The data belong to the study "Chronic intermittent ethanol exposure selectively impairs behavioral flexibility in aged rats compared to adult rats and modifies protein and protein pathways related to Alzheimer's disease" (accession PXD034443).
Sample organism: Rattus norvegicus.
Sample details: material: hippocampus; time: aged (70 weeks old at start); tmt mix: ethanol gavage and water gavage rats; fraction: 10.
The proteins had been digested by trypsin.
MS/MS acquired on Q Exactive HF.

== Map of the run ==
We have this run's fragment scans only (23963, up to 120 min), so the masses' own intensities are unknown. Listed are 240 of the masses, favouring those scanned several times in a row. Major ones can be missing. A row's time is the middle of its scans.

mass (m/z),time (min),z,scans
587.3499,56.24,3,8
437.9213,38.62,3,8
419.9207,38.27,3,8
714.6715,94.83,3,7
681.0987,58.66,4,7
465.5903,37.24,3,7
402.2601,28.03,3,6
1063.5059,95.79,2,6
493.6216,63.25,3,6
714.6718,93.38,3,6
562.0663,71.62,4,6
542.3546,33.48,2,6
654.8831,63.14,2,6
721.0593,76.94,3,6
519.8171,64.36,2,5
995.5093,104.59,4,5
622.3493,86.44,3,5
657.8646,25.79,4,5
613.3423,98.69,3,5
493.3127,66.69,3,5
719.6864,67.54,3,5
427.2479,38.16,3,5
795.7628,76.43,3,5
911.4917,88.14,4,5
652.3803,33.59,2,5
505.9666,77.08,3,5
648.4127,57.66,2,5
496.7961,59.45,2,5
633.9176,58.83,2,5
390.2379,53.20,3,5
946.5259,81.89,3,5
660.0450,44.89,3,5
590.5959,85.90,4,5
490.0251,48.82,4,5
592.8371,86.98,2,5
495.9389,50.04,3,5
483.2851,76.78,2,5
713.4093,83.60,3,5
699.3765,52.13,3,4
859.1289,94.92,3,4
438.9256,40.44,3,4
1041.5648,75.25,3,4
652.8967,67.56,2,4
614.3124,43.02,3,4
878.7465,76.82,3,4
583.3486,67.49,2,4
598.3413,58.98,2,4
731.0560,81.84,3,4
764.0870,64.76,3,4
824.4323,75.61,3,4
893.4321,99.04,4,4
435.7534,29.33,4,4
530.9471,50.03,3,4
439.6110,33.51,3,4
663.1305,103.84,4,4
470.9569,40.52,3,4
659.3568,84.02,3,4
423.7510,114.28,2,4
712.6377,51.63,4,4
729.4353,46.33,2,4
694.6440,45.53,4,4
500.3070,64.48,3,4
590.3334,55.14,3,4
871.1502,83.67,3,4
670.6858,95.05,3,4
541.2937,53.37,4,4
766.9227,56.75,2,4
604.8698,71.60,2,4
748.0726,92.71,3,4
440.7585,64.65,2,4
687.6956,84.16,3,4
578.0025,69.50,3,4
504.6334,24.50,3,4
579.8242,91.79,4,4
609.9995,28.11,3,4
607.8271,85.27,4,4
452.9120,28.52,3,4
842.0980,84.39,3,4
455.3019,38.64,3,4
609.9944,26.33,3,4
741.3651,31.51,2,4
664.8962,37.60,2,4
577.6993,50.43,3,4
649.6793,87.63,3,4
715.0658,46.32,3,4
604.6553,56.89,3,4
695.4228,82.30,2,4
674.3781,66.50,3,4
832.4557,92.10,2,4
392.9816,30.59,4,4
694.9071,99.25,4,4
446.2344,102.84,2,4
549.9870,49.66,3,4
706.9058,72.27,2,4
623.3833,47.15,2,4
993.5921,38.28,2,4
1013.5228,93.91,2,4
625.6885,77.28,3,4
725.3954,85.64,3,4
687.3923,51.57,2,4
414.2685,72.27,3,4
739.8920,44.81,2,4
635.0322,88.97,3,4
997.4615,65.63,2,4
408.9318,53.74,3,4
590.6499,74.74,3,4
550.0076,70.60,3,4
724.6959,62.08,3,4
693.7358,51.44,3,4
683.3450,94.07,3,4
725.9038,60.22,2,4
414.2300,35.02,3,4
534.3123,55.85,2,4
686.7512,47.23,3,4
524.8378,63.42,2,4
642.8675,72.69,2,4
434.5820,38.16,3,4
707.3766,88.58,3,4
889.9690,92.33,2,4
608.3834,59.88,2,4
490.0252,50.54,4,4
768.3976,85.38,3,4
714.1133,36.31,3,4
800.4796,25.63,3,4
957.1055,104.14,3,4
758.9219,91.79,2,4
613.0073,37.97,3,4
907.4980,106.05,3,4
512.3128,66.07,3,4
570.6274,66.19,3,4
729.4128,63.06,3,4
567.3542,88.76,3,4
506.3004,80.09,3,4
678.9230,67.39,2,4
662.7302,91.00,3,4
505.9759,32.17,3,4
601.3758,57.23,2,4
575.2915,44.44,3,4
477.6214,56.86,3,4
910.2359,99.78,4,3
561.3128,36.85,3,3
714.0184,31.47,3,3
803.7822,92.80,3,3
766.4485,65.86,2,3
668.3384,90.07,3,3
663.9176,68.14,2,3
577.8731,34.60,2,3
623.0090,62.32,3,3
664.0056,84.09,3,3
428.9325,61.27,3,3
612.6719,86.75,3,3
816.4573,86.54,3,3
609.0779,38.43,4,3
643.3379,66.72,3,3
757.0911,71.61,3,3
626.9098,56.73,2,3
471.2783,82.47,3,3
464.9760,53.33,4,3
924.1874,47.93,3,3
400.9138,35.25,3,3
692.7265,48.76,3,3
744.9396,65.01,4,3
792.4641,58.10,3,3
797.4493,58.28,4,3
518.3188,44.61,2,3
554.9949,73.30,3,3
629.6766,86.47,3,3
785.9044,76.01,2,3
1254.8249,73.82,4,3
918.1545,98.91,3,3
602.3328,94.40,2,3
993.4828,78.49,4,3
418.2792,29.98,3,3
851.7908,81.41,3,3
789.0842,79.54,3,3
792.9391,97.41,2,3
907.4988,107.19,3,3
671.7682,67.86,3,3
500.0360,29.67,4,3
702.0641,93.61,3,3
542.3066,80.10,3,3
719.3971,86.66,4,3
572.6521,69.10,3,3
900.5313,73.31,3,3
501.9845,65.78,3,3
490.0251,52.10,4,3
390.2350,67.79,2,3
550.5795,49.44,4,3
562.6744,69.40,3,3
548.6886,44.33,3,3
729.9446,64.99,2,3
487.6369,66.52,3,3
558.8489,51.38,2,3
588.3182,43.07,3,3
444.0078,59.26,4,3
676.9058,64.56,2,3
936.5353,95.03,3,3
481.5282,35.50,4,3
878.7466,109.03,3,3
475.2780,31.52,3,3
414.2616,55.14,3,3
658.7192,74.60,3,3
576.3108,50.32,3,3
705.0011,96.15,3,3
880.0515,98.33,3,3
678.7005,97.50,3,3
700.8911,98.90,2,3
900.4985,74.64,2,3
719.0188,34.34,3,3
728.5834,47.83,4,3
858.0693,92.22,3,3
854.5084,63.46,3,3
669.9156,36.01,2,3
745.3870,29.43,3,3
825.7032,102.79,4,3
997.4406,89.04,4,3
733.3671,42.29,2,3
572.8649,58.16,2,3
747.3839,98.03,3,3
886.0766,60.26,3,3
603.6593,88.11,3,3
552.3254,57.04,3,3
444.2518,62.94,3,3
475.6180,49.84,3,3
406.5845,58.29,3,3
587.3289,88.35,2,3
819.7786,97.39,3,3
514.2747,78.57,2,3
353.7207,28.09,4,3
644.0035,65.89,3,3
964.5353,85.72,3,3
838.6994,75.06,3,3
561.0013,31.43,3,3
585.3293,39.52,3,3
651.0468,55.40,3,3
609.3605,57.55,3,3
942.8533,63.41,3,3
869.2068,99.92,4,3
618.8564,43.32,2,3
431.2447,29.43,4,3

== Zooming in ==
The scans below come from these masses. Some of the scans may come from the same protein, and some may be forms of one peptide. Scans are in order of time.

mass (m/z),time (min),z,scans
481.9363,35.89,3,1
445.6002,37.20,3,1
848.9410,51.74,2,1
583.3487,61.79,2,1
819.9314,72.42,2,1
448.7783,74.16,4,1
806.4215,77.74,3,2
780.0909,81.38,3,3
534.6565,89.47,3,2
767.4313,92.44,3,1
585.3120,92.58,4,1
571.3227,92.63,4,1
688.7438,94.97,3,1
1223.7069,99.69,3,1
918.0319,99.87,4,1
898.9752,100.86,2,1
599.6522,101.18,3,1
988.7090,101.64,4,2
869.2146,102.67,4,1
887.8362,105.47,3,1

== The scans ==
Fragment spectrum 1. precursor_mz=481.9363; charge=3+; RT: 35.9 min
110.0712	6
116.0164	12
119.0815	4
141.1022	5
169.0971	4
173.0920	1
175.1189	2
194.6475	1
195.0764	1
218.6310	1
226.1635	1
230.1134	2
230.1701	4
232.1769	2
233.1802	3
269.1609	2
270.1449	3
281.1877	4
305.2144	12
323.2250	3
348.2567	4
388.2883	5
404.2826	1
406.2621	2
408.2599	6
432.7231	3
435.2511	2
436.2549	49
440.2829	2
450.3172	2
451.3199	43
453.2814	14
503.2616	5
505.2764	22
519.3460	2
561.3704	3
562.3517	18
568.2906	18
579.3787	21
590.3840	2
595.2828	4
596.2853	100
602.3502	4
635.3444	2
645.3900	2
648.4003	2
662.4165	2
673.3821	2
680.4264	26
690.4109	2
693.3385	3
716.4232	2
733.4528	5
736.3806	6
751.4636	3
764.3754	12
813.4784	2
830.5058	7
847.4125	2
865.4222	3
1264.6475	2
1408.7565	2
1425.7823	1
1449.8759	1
Call: (tmtpro)-MC(cam)PATQK(tmtpro) (confident, 99%)
Peak labels: 141.1022 int(PA-CO), 169.0971 int(PA), 173.0920 int(AT), 226.1635 y1^2, 230.1134 int(TQ), 270.1449 int(PAT), 305.2144 whole tag, 408.2599 a1, 436.2549 b1, 451.3199 y1, 561.3704 y2-H2O, 562.3517 y2-NH3, 568.2906 a2, 579.3787 y2, 596.2853 b2, 662.4165 y3-H2O, 680.4264 y3, 693.3385 b3, 733.4528 y4-H2O, 736.3806 a4, 751.4636 y4, 764.3754 b4, 830.5058 y5-H2O, 847.4125 b5-H2O, 865.4222 b5

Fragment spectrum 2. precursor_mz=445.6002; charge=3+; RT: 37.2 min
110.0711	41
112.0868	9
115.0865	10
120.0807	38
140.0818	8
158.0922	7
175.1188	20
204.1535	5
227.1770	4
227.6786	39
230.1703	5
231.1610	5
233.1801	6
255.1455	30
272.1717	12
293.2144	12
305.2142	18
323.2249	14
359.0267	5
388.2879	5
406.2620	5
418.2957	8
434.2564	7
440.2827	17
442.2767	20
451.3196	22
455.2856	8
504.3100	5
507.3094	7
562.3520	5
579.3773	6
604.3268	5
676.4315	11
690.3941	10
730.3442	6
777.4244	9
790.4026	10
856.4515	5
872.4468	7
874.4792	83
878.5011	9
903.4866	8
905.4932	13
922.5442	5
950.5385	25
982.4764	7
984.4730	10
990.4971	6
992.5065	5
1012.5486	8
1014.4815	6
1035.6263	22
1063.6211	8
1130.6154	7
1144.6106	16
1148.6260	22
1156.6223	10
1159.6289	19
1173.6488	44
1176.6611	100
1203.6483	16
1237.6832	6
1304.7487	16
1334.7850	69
Call: (tmtpro)-RPSTFGIPR (confident, 99%)
Peak labels: 112.0868 imm. R-NH3, 120.0807 imm. F, 158.0922 y1-NH3, 175.1188 y1, 231.1610 b1^2, 255.1455 y2-NH3, 272.1717 y2, 305.2142 whole tag, 442.2767 y4, 690.3941 y6, 777.4244 y7, 874.4792 y8, 922.5442 a6, 950.5385 b6, 1035.6263 a7, 1063.6211 b7, 1334.7850 prec

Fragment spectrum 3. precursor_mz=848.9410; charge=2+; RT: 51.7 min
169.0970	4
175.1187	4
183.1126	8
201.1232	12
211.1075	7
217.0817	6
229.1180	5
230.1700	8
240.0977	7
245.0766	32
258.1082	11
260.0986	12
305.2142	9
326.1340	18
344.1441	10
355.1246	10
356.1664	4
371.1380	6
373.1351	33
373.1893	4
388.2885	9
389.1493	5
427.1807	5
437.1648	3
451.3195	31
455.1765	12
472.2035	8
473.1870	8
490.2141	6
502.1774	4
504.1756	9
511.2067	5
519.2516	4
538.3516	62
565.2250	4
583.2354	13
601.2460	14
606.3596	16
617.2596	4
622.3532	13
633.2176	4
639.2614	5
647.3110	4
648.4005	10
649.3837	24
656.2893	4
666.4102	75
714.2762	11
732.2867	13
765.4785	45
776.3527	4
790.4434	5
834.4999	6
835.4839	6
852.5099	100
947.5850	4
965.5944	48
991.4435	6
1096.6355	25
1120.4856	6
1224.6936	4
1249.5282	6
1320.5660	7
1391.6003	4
Call: EVDEQMLSVQSK(tmtpro) (confident, 99%)
Peak labels: 201.1232 a2, 211.1075 b2-H2O, 217.0817 int(DE-CO), 229.1180 b2, 240.0977 int(EQ-H2O), 245.0766 int(DE), 258.1082 int(EQ), 305.2142 whole tag, 326.1340 b3-H2O, 344.1441 b3, 355.1246 int(DEQ-H2O), 371.1380 int(EQM-H2O), 373.1351 int(DEQ), 373.1893 int(QML), 389.1493 int(EQM), 451.3195 y1, 455.1765 b4-H2O, 472.2035 int(VDEQ), 473.1870 b4, 504.1756 int(DEQM), 538.3516 y2, 583.2354 b5-H2O, 601.2460 b5, 648.4005 y3-H2O, 649.3837 y3-NH3, 666.4102 y3, 714.2762 b6-H2O, 732.2867 b6, 765.4785 y4, 834.4999 y5-H2O, 835.4839 y5-NH3, 852.5099 y5, 947.5850 y6-H2O, 965.5944 y6, 1096.6355 y7, 1224.6936 y8

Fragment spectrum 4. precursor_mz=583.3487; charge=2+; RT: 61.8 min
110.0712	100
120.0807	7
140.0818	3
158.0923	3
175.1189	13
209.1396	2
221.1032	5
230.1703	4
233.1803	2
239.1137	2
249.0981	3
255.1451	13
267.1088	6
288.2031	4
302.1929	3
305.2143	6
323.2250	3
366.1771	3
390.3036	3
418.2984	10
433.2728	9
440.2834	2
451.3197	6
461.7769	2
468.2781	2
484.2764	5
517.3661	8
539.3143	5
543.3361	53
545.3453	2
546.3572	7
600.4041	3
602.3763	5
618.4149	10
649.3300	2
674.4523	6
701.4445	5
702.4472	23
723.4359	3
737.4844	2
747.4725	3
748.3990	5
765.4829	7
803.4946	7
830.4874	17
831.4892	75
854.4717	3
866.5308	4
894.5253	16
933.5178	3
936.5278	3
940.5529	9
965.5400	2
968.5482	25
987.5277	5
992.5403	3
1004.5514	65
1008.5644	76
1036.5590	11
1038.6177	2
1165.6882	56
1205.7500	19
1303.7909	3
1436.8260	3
Call: (tmtpro)-LVTFEPR (probable, 90%)
Peak labels: 120.0807 imm. F, 158.0923 y1-NH3, 175.1189 y1, 255.1451 y2-NH3, 305.2143 whole tag, 390.3036 a1, 418.2984 b1, 517.3661 b2, 600.4041 b3-H2O, 618.4149 b3, 649.3300 y5, 737.4844 a4, 747.4725 b4-H2O, 748.3990 y6, 765.4829 b4, 866.5308 a5, 894.5253 b5, 1165.6882 prec

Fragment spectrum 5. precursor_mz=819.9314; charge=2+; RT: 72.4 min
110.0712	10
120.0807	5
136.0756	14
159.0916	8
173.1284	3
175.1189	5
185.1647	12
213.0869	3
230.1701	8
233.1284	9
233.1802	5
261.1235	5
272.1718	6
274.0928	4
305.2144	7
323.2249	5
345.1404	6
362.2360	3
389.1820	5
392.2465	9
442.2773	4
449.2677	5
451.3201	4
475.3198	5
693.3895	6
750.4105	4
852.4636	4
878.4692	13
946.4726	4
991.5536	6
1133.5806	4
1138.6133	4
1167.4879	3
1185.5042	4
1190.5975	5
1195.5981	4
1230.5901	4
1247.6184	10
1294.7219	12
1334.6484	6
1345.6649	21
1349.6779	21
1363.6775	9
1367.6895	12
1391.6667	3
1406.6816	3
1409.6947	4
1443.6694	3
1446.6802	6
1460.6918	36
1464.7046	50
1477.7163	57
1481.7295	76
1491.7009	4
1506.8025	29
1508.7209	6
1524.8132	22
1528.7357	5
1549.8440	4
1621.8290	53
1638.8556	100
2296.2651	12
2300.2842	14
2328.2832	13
Call: (tmtpro)-SGPFGQIFRPDN (possible, 45%) / (tmtpro)-SGPFGQLFRPDN (possible, 45%)
Peak labels for the first candidate: 120.0807 imm. F, 305.2144 whole tag, 345.1404 y3, 392.2465 b1, 449.2677 b2, 693.3895 b4, 750.4105 b5, 878.4692 b6, 946.4726 y8, 991.5536 b7, 1138.6133 b8, 1190.5975 y10, 1230.5901 y11-NH3, 1247.6184 y11, 1294.7219 b9, 1506.8025 b11, 1638.8556 prec

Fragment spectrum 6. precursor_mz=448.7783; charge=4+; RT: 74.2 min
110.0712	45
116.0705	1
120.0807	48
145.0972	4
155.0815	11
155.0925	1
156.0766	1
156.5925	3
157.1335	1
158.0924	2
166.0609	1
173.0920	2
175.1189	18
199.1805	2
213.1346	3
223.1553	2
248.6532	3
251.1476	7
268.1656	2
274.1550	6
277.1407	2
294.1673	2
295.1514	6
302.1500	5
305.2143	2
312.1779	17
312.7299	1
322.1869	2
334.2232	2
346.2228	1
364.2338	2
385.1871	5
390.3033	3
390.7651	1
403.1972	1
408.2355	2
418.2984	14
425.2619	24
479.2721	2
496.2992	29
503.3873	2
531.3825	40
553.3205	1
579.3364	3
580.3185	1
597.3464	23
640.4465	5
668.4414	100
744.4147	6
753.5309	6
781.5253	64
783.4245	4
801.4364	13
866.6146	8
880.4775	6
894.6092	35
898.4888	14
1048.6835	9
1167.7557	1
Call: (tmtpro)-LIHLIPGFTALHR (confident, 99%)
Peak labels: 110.0712 imm. H, 120.0807 imm. F, 145.0972 int(TA-CO), 155.0815 int(PG), 156.5925 y2^2, 158.0924 y1-NH3, 173.0920 int(TA), 175.1189 y1, 213.1346 y3^2, 248.6532 y4^2, 268.1656 int(IPG), 294.1673 y2-H2O, 295.1514 y2-NH3, 302.1500 int(PGF), 305.2143 whole tag, 312.1779 y2, 322.1869 int(ALH), 364.2338 int(IHL), 390.3033 a1, 403.1972 int(PGFT), 408.2355 y3-NH3, 418.2984 b1, 425.2619 y3, 479.2721 y4-NH3, 496.2992 y4, 503.3873 a2, 531.3825 b2, 579.3364 y5-H2O, 580.3185 y5-NH3, 597.3464 y5, 640.4465 a3, 668.4414 b3, 744.4147 y6, 753.5309 a4, 781.5253 b4, 783.4245 y7-H2O, 801.4364 y7, 866.6146 a5, 880.4775 y8-H2O, 894.6092 b5, 898.4888 y8, 1048.6835 b7

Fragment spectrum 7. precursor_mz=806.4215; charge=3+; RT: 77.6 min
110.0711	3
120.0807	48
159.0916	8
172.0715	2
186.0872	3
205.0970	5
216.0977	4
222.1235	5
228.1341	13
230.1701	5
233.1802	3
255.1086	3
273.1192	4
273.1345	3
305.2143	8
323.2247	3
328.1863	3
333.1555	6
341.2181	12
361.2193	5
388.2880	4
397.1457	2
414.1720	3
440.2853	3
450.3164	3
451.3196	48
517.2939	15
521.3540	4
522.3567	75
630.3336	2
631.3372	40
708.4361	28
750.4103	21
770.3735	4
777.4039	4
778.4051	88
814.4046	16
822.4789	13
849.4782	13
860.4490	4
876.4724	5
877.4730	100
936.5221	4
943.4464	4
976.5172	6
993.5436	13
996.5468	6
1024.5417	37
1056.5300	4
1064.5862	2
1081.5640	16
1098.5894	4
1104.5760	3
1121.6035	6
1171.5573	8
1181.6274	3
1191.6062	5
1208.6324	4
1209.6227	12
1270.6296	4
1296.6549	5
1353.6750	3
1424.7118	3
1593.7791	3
Call: (tmtpro)-PDNFVFGQSGAGNNWAK(tmtpro) (confident, 99%)
Peak labels: 120.0807 imm. F, 159.0916 imm. W, 172.0715 int(GN), 186.0872 int(GQ), 205.0970 int(FG), 216.0977 int(QS), 255.1086 int(GQS-H2O), 273.1192 int(GQS), 305.2143 whole tag, 333.1555 int(FGQ), 451.3196 y1, 517.2939 b2, 522.3567 y2, 631.3372 b3, 708.4361 y3, 750.4103 a4, 778.4051 b4, 822.4789 y4, 849.4782 a5, 860.4490 b5-NH3, 877.4730 b5, 936.5221 y5, 976.5172 y6-NH3, 993.5436 y6, 996.5468 a6, 1024.5417 b6, 1064.5862 y7, 1081.5640 b7, 1104.5760 y8-NH3, 1121.6035 y8, 1181.6274 a8, 1191.6062 b8-H2O, 1208.6324 y9, 1209.6227 b8, 1296.6549 b9, 1353.6750 b10, 1424.7118 b11

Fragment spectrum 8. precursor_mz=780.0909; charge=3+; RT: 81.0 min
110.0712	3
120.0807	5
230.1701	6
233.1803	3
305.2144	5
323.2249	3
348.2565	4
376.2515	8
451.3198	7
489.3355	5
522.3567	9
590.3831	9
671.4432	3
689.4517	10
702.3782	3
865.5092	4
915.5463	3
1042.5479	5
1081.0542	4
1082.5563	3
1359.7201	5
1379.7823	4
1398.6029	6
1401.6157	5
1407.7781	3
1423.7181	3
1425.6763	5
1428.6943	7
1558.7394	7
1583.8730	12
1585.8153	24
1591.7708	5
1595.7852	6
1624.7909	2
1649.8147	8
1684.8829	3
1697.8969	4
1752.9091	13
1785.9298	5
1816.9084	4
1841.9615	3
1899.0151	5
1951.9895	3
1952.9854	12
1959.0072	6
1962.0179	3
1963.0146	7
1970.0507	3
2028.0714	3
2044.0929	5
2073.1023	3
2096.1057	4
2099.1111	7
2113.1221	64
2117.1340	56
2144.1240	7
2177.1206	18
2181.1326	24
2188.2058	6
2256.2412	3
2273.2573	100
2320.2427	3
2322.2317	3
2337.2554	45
Call: unidentified

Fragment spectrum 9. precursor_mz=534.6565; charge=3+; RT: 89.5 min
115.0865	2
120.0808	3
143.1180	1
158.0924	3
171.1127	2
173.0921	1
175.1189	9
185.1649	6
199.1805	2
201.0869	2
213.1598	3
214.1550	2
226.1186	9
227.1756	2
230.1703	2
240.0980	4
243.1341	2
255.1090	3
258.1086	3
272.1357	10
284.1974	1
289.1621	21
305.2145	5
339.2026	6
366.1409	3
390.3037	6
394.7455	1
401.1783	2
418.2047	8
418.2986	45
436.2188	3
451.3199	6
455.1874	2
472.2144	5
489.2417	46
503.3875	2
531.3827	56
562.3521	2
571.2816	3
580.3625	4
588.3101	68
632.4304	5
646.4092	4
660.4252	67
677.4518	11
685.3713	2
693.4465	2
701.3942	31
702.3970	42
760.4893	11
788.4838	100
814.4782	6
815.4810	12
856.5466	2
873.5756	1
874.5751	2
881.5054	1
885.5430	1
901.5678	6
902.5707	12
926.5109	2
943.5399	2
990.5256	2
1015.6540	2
Call: (tmtpro)-LLEQILVAENR (confident, 99%)
Peak labels: 143.1180 int(VA-CO), 158.0924 y1-NH3, 171.1127 int(VA), 173.0921 int(AE-CO), 175.1189 y1, 185.1649 int(LV-CO), 199.1805 int(IL-CO), 201.0869 int(AE), 213.1598 int(LV), 227.1756 int(IL), 240.0980 int(EQ-H2O), 243.1341 int(LE), 258.1086 int(EQ), 272.1357 y2-NH3, 284.1974 int(LVA), 289.1621 y2, 305.2145 whole tag, 390.3037 a1, 401.1783 y3-NH3, 418.2047 y3, 418.2986 b1, 472.2144 y4-NH3, 489.2417 y4, 503.3875 a2, 531.3827 b2, 571.2816 y5-NH3, 588.3101 y5, 632.4304 a3, 660.4252 b3, 701.3942 y6, 760.4893 a4, 788.4838 b4, 814.4782 y7, 873.5756 a5, 901.5678 b5

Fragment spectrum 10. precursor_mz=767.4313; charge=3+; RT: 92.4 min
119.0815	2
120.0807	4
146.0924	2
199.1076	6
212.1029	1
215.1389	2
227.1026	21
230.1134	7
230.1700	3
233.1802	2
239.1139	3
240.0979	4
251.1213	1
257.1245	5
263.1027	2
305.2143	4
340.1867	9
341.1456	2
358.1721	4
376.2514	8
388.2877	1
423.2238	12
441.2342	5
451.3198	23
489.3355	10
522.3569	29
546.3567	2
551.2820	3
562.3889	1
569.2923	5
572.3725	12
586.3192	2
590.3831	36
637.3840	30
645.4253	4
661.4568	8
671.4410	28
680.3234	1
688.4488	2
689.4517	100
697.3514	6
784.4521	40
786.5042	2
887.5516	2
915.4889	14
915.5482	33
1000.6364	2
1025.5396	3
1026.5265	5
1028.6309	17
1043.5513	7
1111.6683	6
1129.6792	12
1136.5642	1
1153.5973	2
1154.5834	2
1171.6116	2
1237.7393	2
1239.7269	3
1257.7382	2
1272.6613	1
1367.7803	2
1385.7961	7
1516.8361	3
Call: (tmtpro)-ALTVPELTQQMFDAK(tmtpro) (confident, 99%)
Peak labels: 120.0807 imm. F, 199.1076 int(PE-CO), 212.1029 int(TQ-H2O), 215.1389 int(LT), 227.1026 int(PE), 230.1134 int(TQ), 257.1245 int(QQ), 263.1027 int(FD), 305.2143 whole tag, 340.1867 int(PEL), 358.1721 int(TQQ), 376.2514 b1, 441.2342 int(PELT), 451.3198 y1, 489.3355 b2, 522.3569 y2, 562.3889 a3, 569.2923 int(PELTQ), 572.3725 b3-H2O, 590.3831 b3, 637.3840 y3, 661.4568 a4, 671.4410 b4-H2O, 689.4517 b4, 697.3514 int(PELTQQ), 784.4521 y4, 786.5042 b5, 887.5516 a6, 915.4889 y5, 915.5482 b6, 1000.6364 a7, 1025.5396 y6-H2O, 1026.5265 y6-NH3, 1028.6309 b7, 1043.5513 y6, 1111.6683 b8-H2O, 1129.6792 b8, 1153.5973 y7-H2O, 1154.5834 y7-NH3, 1171.6116 y7, 1239.7269 b9-H2O, 1257.7382 b9, 1272.6613 y8, 1367.7803 b10-H2O, 1385.7961 b10, 1516.8361 b11

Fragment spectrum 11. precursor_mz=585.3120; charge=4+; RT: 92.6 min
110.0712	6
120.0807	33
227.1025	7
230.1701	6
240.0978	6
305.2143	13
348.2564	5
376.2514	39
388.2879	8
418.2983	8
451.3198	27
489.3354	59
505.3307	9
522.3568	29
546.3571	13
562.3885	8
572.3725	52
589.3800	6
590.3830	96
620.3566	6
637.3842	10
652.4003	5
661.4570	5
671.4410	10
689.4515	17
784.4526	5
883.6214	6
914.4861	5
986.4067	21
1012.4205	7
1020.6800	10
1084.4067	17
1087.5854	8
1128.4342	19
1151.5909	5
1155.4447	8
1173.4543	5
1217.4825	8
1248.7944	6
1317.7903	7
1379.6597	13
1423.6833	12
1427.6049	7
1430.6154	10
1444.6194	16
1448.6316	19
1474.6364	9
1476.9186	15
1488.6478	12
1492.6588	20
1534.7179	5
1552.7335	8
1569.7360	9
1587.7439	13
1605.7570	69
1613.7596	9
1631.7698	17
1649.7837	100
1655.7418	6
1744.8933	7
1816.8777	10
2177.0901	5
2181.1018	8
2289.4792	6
Call: unidentified

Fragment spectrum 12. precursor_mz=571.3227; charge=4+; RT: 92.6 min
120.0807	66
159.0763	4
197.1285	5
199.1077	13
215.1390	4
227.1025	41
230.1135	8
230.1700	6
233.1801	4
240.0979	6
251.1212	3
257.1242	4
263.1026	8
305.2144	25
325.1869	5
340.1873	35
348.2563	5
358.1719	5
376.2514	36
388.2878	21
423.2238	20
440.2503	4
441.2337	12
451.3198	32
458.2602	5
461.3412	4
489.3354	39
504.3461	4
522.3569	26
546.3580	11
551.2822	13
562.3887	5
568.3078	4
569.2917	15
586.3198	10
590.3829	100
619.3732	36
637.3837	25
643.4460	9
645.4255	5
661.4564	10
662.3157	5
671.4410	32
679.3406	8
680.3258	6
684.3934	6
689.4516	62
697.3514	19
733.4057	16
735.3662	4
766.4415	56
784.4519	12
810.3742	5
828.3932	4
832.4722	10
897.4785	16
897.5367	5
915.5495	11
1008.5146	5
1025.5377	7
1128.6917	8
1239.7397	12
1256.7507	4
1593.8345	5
Call: unassigned

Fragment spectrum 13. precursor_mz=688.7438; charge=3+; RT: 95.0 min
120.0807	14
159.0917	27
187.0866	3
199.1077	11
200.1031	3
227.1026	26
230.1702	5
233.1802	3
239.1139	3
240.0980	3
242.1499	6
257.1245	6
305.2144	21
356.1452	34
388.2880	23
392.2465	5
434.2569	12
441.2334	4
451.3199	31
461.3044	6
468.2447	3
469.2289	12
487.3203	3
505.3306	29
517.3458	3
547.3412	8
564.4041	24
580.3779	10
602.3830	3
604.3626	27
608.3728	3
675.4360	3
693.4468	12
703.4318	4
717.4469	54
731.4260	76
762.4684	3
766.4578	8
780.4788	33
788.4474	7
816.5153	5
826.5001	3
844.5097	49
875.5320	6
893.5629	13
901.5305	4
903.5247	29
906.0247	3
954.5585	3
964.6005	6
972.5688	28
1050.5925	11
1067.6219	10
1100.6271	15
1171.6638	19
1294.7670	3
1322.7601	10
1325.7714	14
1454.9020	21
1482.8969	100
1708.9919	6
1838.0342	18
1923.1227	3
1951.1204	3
Call: (tmtpro)-SLPELQQALSELK(tmtpro) (confident, 99%)
Peak labels: 305.2144 whole tag, 392.2465 b1, 451.3199 y1, 468.2447 int(PELQ), 487.3203 b2-H2O, 505.3306 b2, 564.4041 y2, 602.3830 b3, 675.4360 y3-H2O, 693.4468 y3, 703.4318 a4, 731.4260 b4, 762.4684 y4-H2O, 780.4788 y4, 816.5153 a5, 826.5001 b5-H2O, 844.5097 b5, 893.5629 y5, 954.5585 b6-H2O, 964.6005 y6, 972.5688 b6, 1100.6271 b7, 1171.6638 b8

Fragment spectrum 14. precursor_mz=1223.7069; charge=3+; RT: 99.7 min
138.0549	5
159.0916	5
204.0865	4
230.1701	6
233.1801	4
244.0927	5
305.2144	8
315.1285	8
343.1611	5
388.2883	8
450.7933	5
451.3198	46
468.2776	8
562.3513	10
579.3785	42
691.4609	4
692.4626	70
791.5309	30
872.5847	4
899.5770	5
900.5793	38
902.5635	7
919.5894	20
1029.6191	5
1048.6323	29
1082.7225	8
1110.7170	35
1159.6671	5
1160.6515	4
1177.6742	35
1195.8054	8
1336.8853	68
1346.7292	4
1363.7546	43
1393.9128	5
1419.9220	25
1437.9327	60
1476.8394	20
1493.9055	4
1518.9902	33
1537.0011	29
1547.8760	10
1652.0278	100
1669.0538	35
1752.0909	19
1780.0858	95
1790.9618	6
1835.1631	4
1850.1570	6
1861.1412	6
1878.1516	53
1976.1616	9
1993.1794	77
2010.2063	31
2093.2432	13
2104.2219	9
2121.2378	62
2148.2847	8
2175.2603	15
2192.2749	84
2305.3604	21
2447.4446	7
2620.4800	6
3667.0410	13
Call: (tmtpro)-YK(tmtpro)PIILTVDQVDQALWEEQVLQK(tmtpro) (confident, 99%)
Peak labels: 159.0916 imm. W, 244.0927 int(DQ), 305.2144 whole tag, 315.1285 int(DQA), 343.1611 int(VDQ), 450.7933 b2^2, 451.3198 y1, 468.2776 b1, 562.3513 y2-NH3, 579.3785 y2, 692.4626 y3, 791.5309 y4, 872.5847 a2, 900.5793 b2, 902.5635 y5-NH3, 919.5894 y5, 1048.6323 y6, 1082.7225 a4, 1110.7170 b4, 1159.6671 y7-H2O, 1160.6515 y7-NH3, 1177.6742 y7, 1336.8853 b6, 1346.7292 y8-NH3, 1363.7546 y8, 1419.9220 b7-H2O, 1437.9327 b7, 1476.8394 y9, 1518.9902 b8-H2O, 1537.0011 b8, 1547.8760 y10, 1652.0278 b9, 1752.0909 a10, 1780.0858 b10, 1790.9618 y12, 1861.1412 b11-H2O, 1976.1616 b12-H2O, 2104.2219 b13-H2O, 2175.2603 b14-H2O

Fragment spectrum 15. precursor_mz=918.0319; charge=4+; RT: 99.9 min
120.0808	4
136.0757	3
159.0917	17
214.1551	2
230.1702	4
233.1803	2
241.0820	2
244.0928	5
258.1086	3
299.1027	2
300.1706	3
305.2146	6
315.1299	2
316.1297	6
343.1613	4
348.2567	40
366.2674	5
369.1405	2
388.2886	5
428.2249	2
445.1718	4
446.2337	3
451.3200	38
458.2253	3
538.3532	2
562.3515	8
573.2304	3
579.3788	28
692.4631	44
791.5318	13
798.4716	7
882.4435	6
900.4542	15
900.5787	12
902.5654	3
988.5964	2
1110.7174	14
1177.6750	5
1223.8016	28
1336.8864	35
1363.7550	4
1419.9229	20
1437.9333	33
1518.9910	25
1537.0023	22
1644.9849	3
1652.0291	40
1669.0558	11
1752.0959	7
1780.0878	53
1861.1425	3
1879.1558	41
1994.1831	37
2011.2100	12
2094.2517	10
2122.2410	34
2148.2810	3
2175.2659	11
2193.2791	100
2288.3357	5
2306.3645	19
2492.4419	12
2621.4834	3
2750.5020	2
Same neutral mass as scan 14, in a different charge state and at about the same time. Recurring here: that scan's b9, b10, y1, y2, y3, y4, y7 and y8.
Call: (tmtpro)-YK(tmtpro)PIILTVDQVDQALWEEQVLQK(tmtpro) (confident, 99%)
Peak labels: 136.0757 imm. Y, 159.0917 imm. W, 244.0928 int(DQ), 258.1086 int(EQ), 300.1706 int(LW), 305.2146 whole tag, 315.1299 int(DQA), 316.1297 int(WE), 343.1613 int(VDQ), 445.1718 int(WEE), 451.3200 y1, 562.3515 y2-NH3, 573.2304 int(WEEQ), 579.3788 y2, 692.4631 y3, 791.5318 y4, 900.5787 b2, 902.5654 y5-NH3, 988.5964 b12-H2O^2, 1110.7174 b4, 1177.6750 y7, 1223.8016 b5, 1336.8864 b6, 1363.7550 y8, 1419.9229 b7-H2O, 1437.9333 b7, 1518.9910 b8-H2O, 1537.0023 b8, 1652.0291 b9, 1752.0959 a10, 1780.0878 b10, 1861.1425 b11-H2O, 1879.1558 b11, 1994.1831 b12, 2094.2517 a13, 2122.2410 b13, 2175.2659 b14-H2O, 2193.2791 b14, 2288.3357 b15-H2O, 2306.3645 b15, 2492.4419 b16, 2621.4834 b17

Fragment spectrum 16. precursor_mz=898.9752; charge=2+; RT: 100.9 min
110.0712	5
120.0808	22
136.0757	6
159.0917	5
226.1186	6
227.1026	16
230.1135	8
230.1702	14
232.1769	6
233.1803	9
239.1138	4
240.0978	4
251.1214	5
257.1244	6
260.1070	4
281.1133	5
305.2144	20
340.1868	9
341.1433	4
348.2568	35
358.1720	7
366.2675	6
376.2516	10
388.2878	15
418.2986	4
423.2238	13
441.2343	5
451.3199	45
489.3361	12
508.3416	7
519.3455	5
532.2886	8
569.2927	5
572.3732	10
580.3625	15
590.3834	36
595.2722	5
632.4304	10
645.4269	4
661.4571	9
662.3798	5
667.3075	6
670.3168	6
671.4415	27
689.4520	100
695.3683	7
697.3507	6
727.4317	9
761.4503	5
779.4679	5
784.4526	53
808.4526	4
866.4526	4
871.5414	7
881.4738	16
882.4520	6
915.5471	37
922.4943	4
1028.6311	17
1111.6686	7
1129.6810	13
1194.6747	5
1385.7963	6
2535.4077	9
Compared with scan 10, the neutral mass is about 503.34 Da lighter. The peaks in common include scan 10's b1, b2, b3, b4, b6, b7, b8 and b10. Shifted by that mass: that scan's y4 to 281.1133 (y2 here).
Call: (tmtpro)-ALTVPELTQQMFD (confident, 99%)
Peak labels: 120.0808 imm. F, 227.1026 int(PE), 230.1135 int(TQ), 257.1244 int(QQ), 260.1070 int(QM), 281.1133 y2, 305.2144 whole tag, 340.1868 int(PEL), 348.2568 a1, 358.1720 int(TQQ), 376.2516 b1, 441.2343 int(PELT), 489.3361 b2, 569.2927 int(PELTQ), 572.3732 b3-H2O, 590.3834 b3, 661.4571 a4, 671.4415 b4-H2O, 689.4520 b4, 697.3507 int(PELTQQ), 915.5471 b6, 1028.6311 b7, 1111.6686 b8-H2O, 1129.6810 b8, 1385.7963 b10

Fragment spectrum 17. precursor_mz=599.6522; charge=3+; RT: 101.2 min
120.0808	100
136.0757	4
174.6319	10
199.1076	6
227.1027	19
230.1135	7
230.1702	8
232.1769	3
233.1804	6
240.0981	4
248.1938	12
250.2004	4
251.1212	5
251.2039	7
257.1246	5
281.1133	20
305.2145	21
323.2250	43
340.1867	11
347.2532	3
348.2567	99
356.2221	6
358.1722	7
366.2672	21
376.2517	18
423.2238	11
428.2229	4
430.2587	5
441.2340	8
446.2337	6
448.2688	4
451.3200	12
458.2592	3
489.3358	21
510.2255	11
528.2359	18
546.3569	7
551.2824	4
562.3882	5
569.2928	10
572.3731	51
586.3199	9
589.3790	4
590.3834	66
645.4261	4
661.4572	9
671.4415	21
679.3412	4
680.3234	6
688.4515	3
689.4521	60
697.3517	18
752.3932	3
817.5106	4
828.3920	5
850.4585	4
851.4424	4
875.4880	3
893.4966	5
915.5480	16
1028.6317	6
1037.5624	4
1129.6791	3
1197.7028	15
Same neutral mass as scan 16, at another charge and at about the same time. Shared peaks include scan 16's b1, b2, b3, b4, b6, b7, b8 and y2.
Call: (tmtpro)-ALTVPELTQQMFD (confident, 99%)
Peak labels: 120.0808 imm. F, 199.1076 int(PE-CO), 227.1027 int(PE), 230.1135 int(TQ), 257.1246 int(QQ), 281.1133 y2, 305.2145 whole tag, 340.1867 int(PEL), 348.2567 a1, 358.1722 int(TQQ), 376.2517 b1, 441.2340 int(PELT), 489.3358 b2, 562.3882 a3, 569.2928 int(PELTQ), 572.3731 b3-H2O, 590.3834 b3, 661.4572 a4, 671.4415 b4-H2O, 689.4521 b4, 697.3517 int(PELTQQ), 915.5480 b6, 1028.6317 b7, 1129.6791 b8

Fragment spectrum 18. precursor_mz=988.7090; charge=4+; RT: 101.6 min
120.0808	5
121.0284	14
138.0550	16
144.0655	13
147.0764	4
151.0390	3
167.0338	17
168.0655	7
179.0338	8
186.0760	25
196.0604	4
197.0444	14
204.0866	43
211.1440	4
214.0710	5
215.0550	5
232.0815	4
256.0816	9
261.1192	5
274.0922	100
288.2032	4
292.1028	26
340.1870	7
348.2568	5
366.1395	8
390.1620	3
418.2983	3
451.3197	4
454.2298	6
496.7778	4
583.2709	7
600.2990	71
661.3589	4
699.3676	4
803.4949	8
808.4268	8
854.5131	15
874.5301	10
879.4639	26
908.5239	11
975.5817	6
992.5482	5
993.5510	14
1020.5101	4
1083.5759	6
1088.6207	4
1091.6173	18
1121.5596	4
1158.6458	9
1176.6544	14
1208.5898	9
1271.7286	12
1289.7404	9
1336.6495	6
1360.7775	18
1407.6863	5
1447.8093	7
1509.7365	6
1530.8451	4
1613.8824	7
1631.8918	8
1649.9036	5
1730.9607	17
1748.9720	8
Call: not identified

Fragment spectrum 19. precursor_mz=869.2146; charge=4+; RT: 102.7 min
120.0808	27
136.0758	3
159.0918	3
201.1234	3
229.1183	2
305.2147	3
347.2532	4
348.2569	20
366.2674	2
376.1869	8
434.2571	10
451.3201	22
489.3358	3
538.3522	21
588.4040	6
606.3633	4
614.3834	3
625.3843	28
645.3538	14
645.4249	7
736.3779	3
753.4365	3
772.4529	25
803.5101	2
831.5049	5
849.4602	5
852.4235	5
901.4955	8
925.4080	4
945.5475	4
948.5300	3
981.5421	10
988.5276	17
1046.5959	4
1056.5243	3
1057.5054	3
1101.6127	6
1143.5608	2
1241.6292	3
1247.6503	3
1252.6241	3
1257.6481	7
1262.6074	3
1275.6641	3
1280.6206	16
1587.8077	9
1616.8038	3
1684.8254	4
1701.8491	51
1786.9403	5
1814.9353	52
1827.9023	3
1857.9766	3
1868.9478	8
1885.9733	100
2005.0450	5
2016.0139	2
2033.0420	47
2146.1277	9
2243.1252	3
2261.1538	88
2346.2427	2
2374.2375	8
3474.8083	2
Call: no reliable match

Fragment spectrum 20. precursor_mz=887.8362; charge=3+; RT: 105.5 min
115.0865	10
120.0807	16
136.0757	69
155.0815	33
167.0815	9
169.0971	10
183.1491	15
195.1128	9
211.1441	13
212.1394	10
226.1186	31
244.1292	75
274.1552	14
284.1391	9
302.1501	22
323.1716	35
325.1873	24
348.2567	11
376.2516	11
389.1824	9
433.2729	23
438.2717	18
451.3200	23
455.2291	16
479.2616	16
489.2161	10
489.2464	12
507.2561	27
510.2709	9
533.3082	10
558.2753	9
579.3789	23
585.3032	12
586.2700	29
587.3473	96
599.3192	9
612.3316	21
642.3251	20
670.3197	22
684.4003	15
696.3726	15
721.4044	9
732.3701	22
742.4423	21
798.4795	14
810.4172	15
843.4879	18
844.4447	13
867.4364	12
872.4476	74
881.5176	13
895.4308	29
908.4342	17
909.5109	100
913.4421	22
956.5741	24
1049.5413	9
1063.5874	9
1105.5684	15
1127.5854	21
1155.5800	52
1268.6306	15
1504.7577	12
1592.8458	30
Call: (tmtpro)-YGSPYPWPLNLILTYQK(tmtpro) (confident, 99%)
Peak labels: 136.0757 imm. Y, 325.1873 int(PLN), 438.2717 int(PLNL), 451.3200 y1, 579.3789 y2, 612.3316 b3, 721.4044 int(PWPLNL), 742.4423 y3, 843.4879 y4, 872.4476 b5, 956.5741 y5, 1127.5854 a7, 1155.5800 b7, 1592.8458 b11

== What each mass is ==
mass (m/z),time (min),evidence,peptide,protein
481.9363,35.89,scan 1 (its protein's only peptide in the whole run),(tmtpro)-MC(cam)PATQK(tmtpro),Pnn (rests on one peptide)
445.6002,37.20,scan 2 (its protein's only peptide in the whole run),(tmtpro)-RPSTFGIPR,Gtf2i (rests on one peptide)
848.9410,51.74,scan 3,EVDEQMLSVQSK(tmtpro),a variant or close relative of Tubb4b
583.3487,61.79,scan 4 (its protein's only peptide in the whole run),(tmtpro)-LVTFEPR,Ighmbp2 (rests on one peptide)
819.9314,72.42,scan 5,(tmtpro)-SGPFGQIFRPDN (I or L uncertain),Tubb4b (or a close relative)
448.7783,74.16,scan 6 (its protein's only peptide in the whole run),(tmtpro)-LIHLIPGFTALHR,Ksr2 (rests on one peptide)
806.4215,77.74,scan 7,(tmtpro)-PDNFVFGQSGAGNNWAK(tmtpro),Tubb4b (or a close relative)
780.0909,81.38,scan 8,unknown,-
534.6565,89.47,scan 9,(tmtpro)-LLEQILVAENR,Sarm1
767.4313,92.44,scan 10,(tmtpro)-ALTVPELTQQMFDAK(tmtpro),Tubb4b (or a close relative)
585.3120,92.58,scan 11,unknown,-
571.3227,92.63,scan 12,unknown,-
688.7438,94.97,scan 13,(tmtpro)-SLPELQQALSELK(tmtpro),Sarm1
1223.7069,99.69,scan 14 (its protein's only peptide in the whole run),(tmtpro)-YK(tmtpro)PIILTVDQVDQALWEEQVLQK(tmtpro),Timm29 (rests on one peptide)
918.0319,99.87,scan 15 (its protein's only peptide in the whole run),(tmtpro)-YK(tmtpro)PIILTVDQVDQALWEEQVLQK(tmtpro),Timm29 (rests on one peptide)
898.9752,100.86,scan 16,(tmtpro)-ALTVPELTQQMFD,Tubb4b (or a close relative)
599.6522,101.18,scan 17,(tmtpro)-ALTVPELTQQMFD,Tubb4b (or a close relative)
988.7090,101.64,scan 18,unknown,-
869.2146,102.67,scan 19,unknown,-
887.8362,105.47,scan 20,(tmtpro)-YGSPYPWPLNLILTYQK(tmtpro),Mtx2

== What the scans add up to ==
- Scans 3, 5, 7, 10, 16 and 17: 5 peptides of Tubulin beta-4B chain (Tubb4b, Q6P9T8) or of its close relatives.
- Scans 9 and 13: 2 peptides of NAD(+) hydrolase SARM1 (Sarm1, D3ZUM2). These scans cover residues 68-80 and 147-157 of its 724 residues.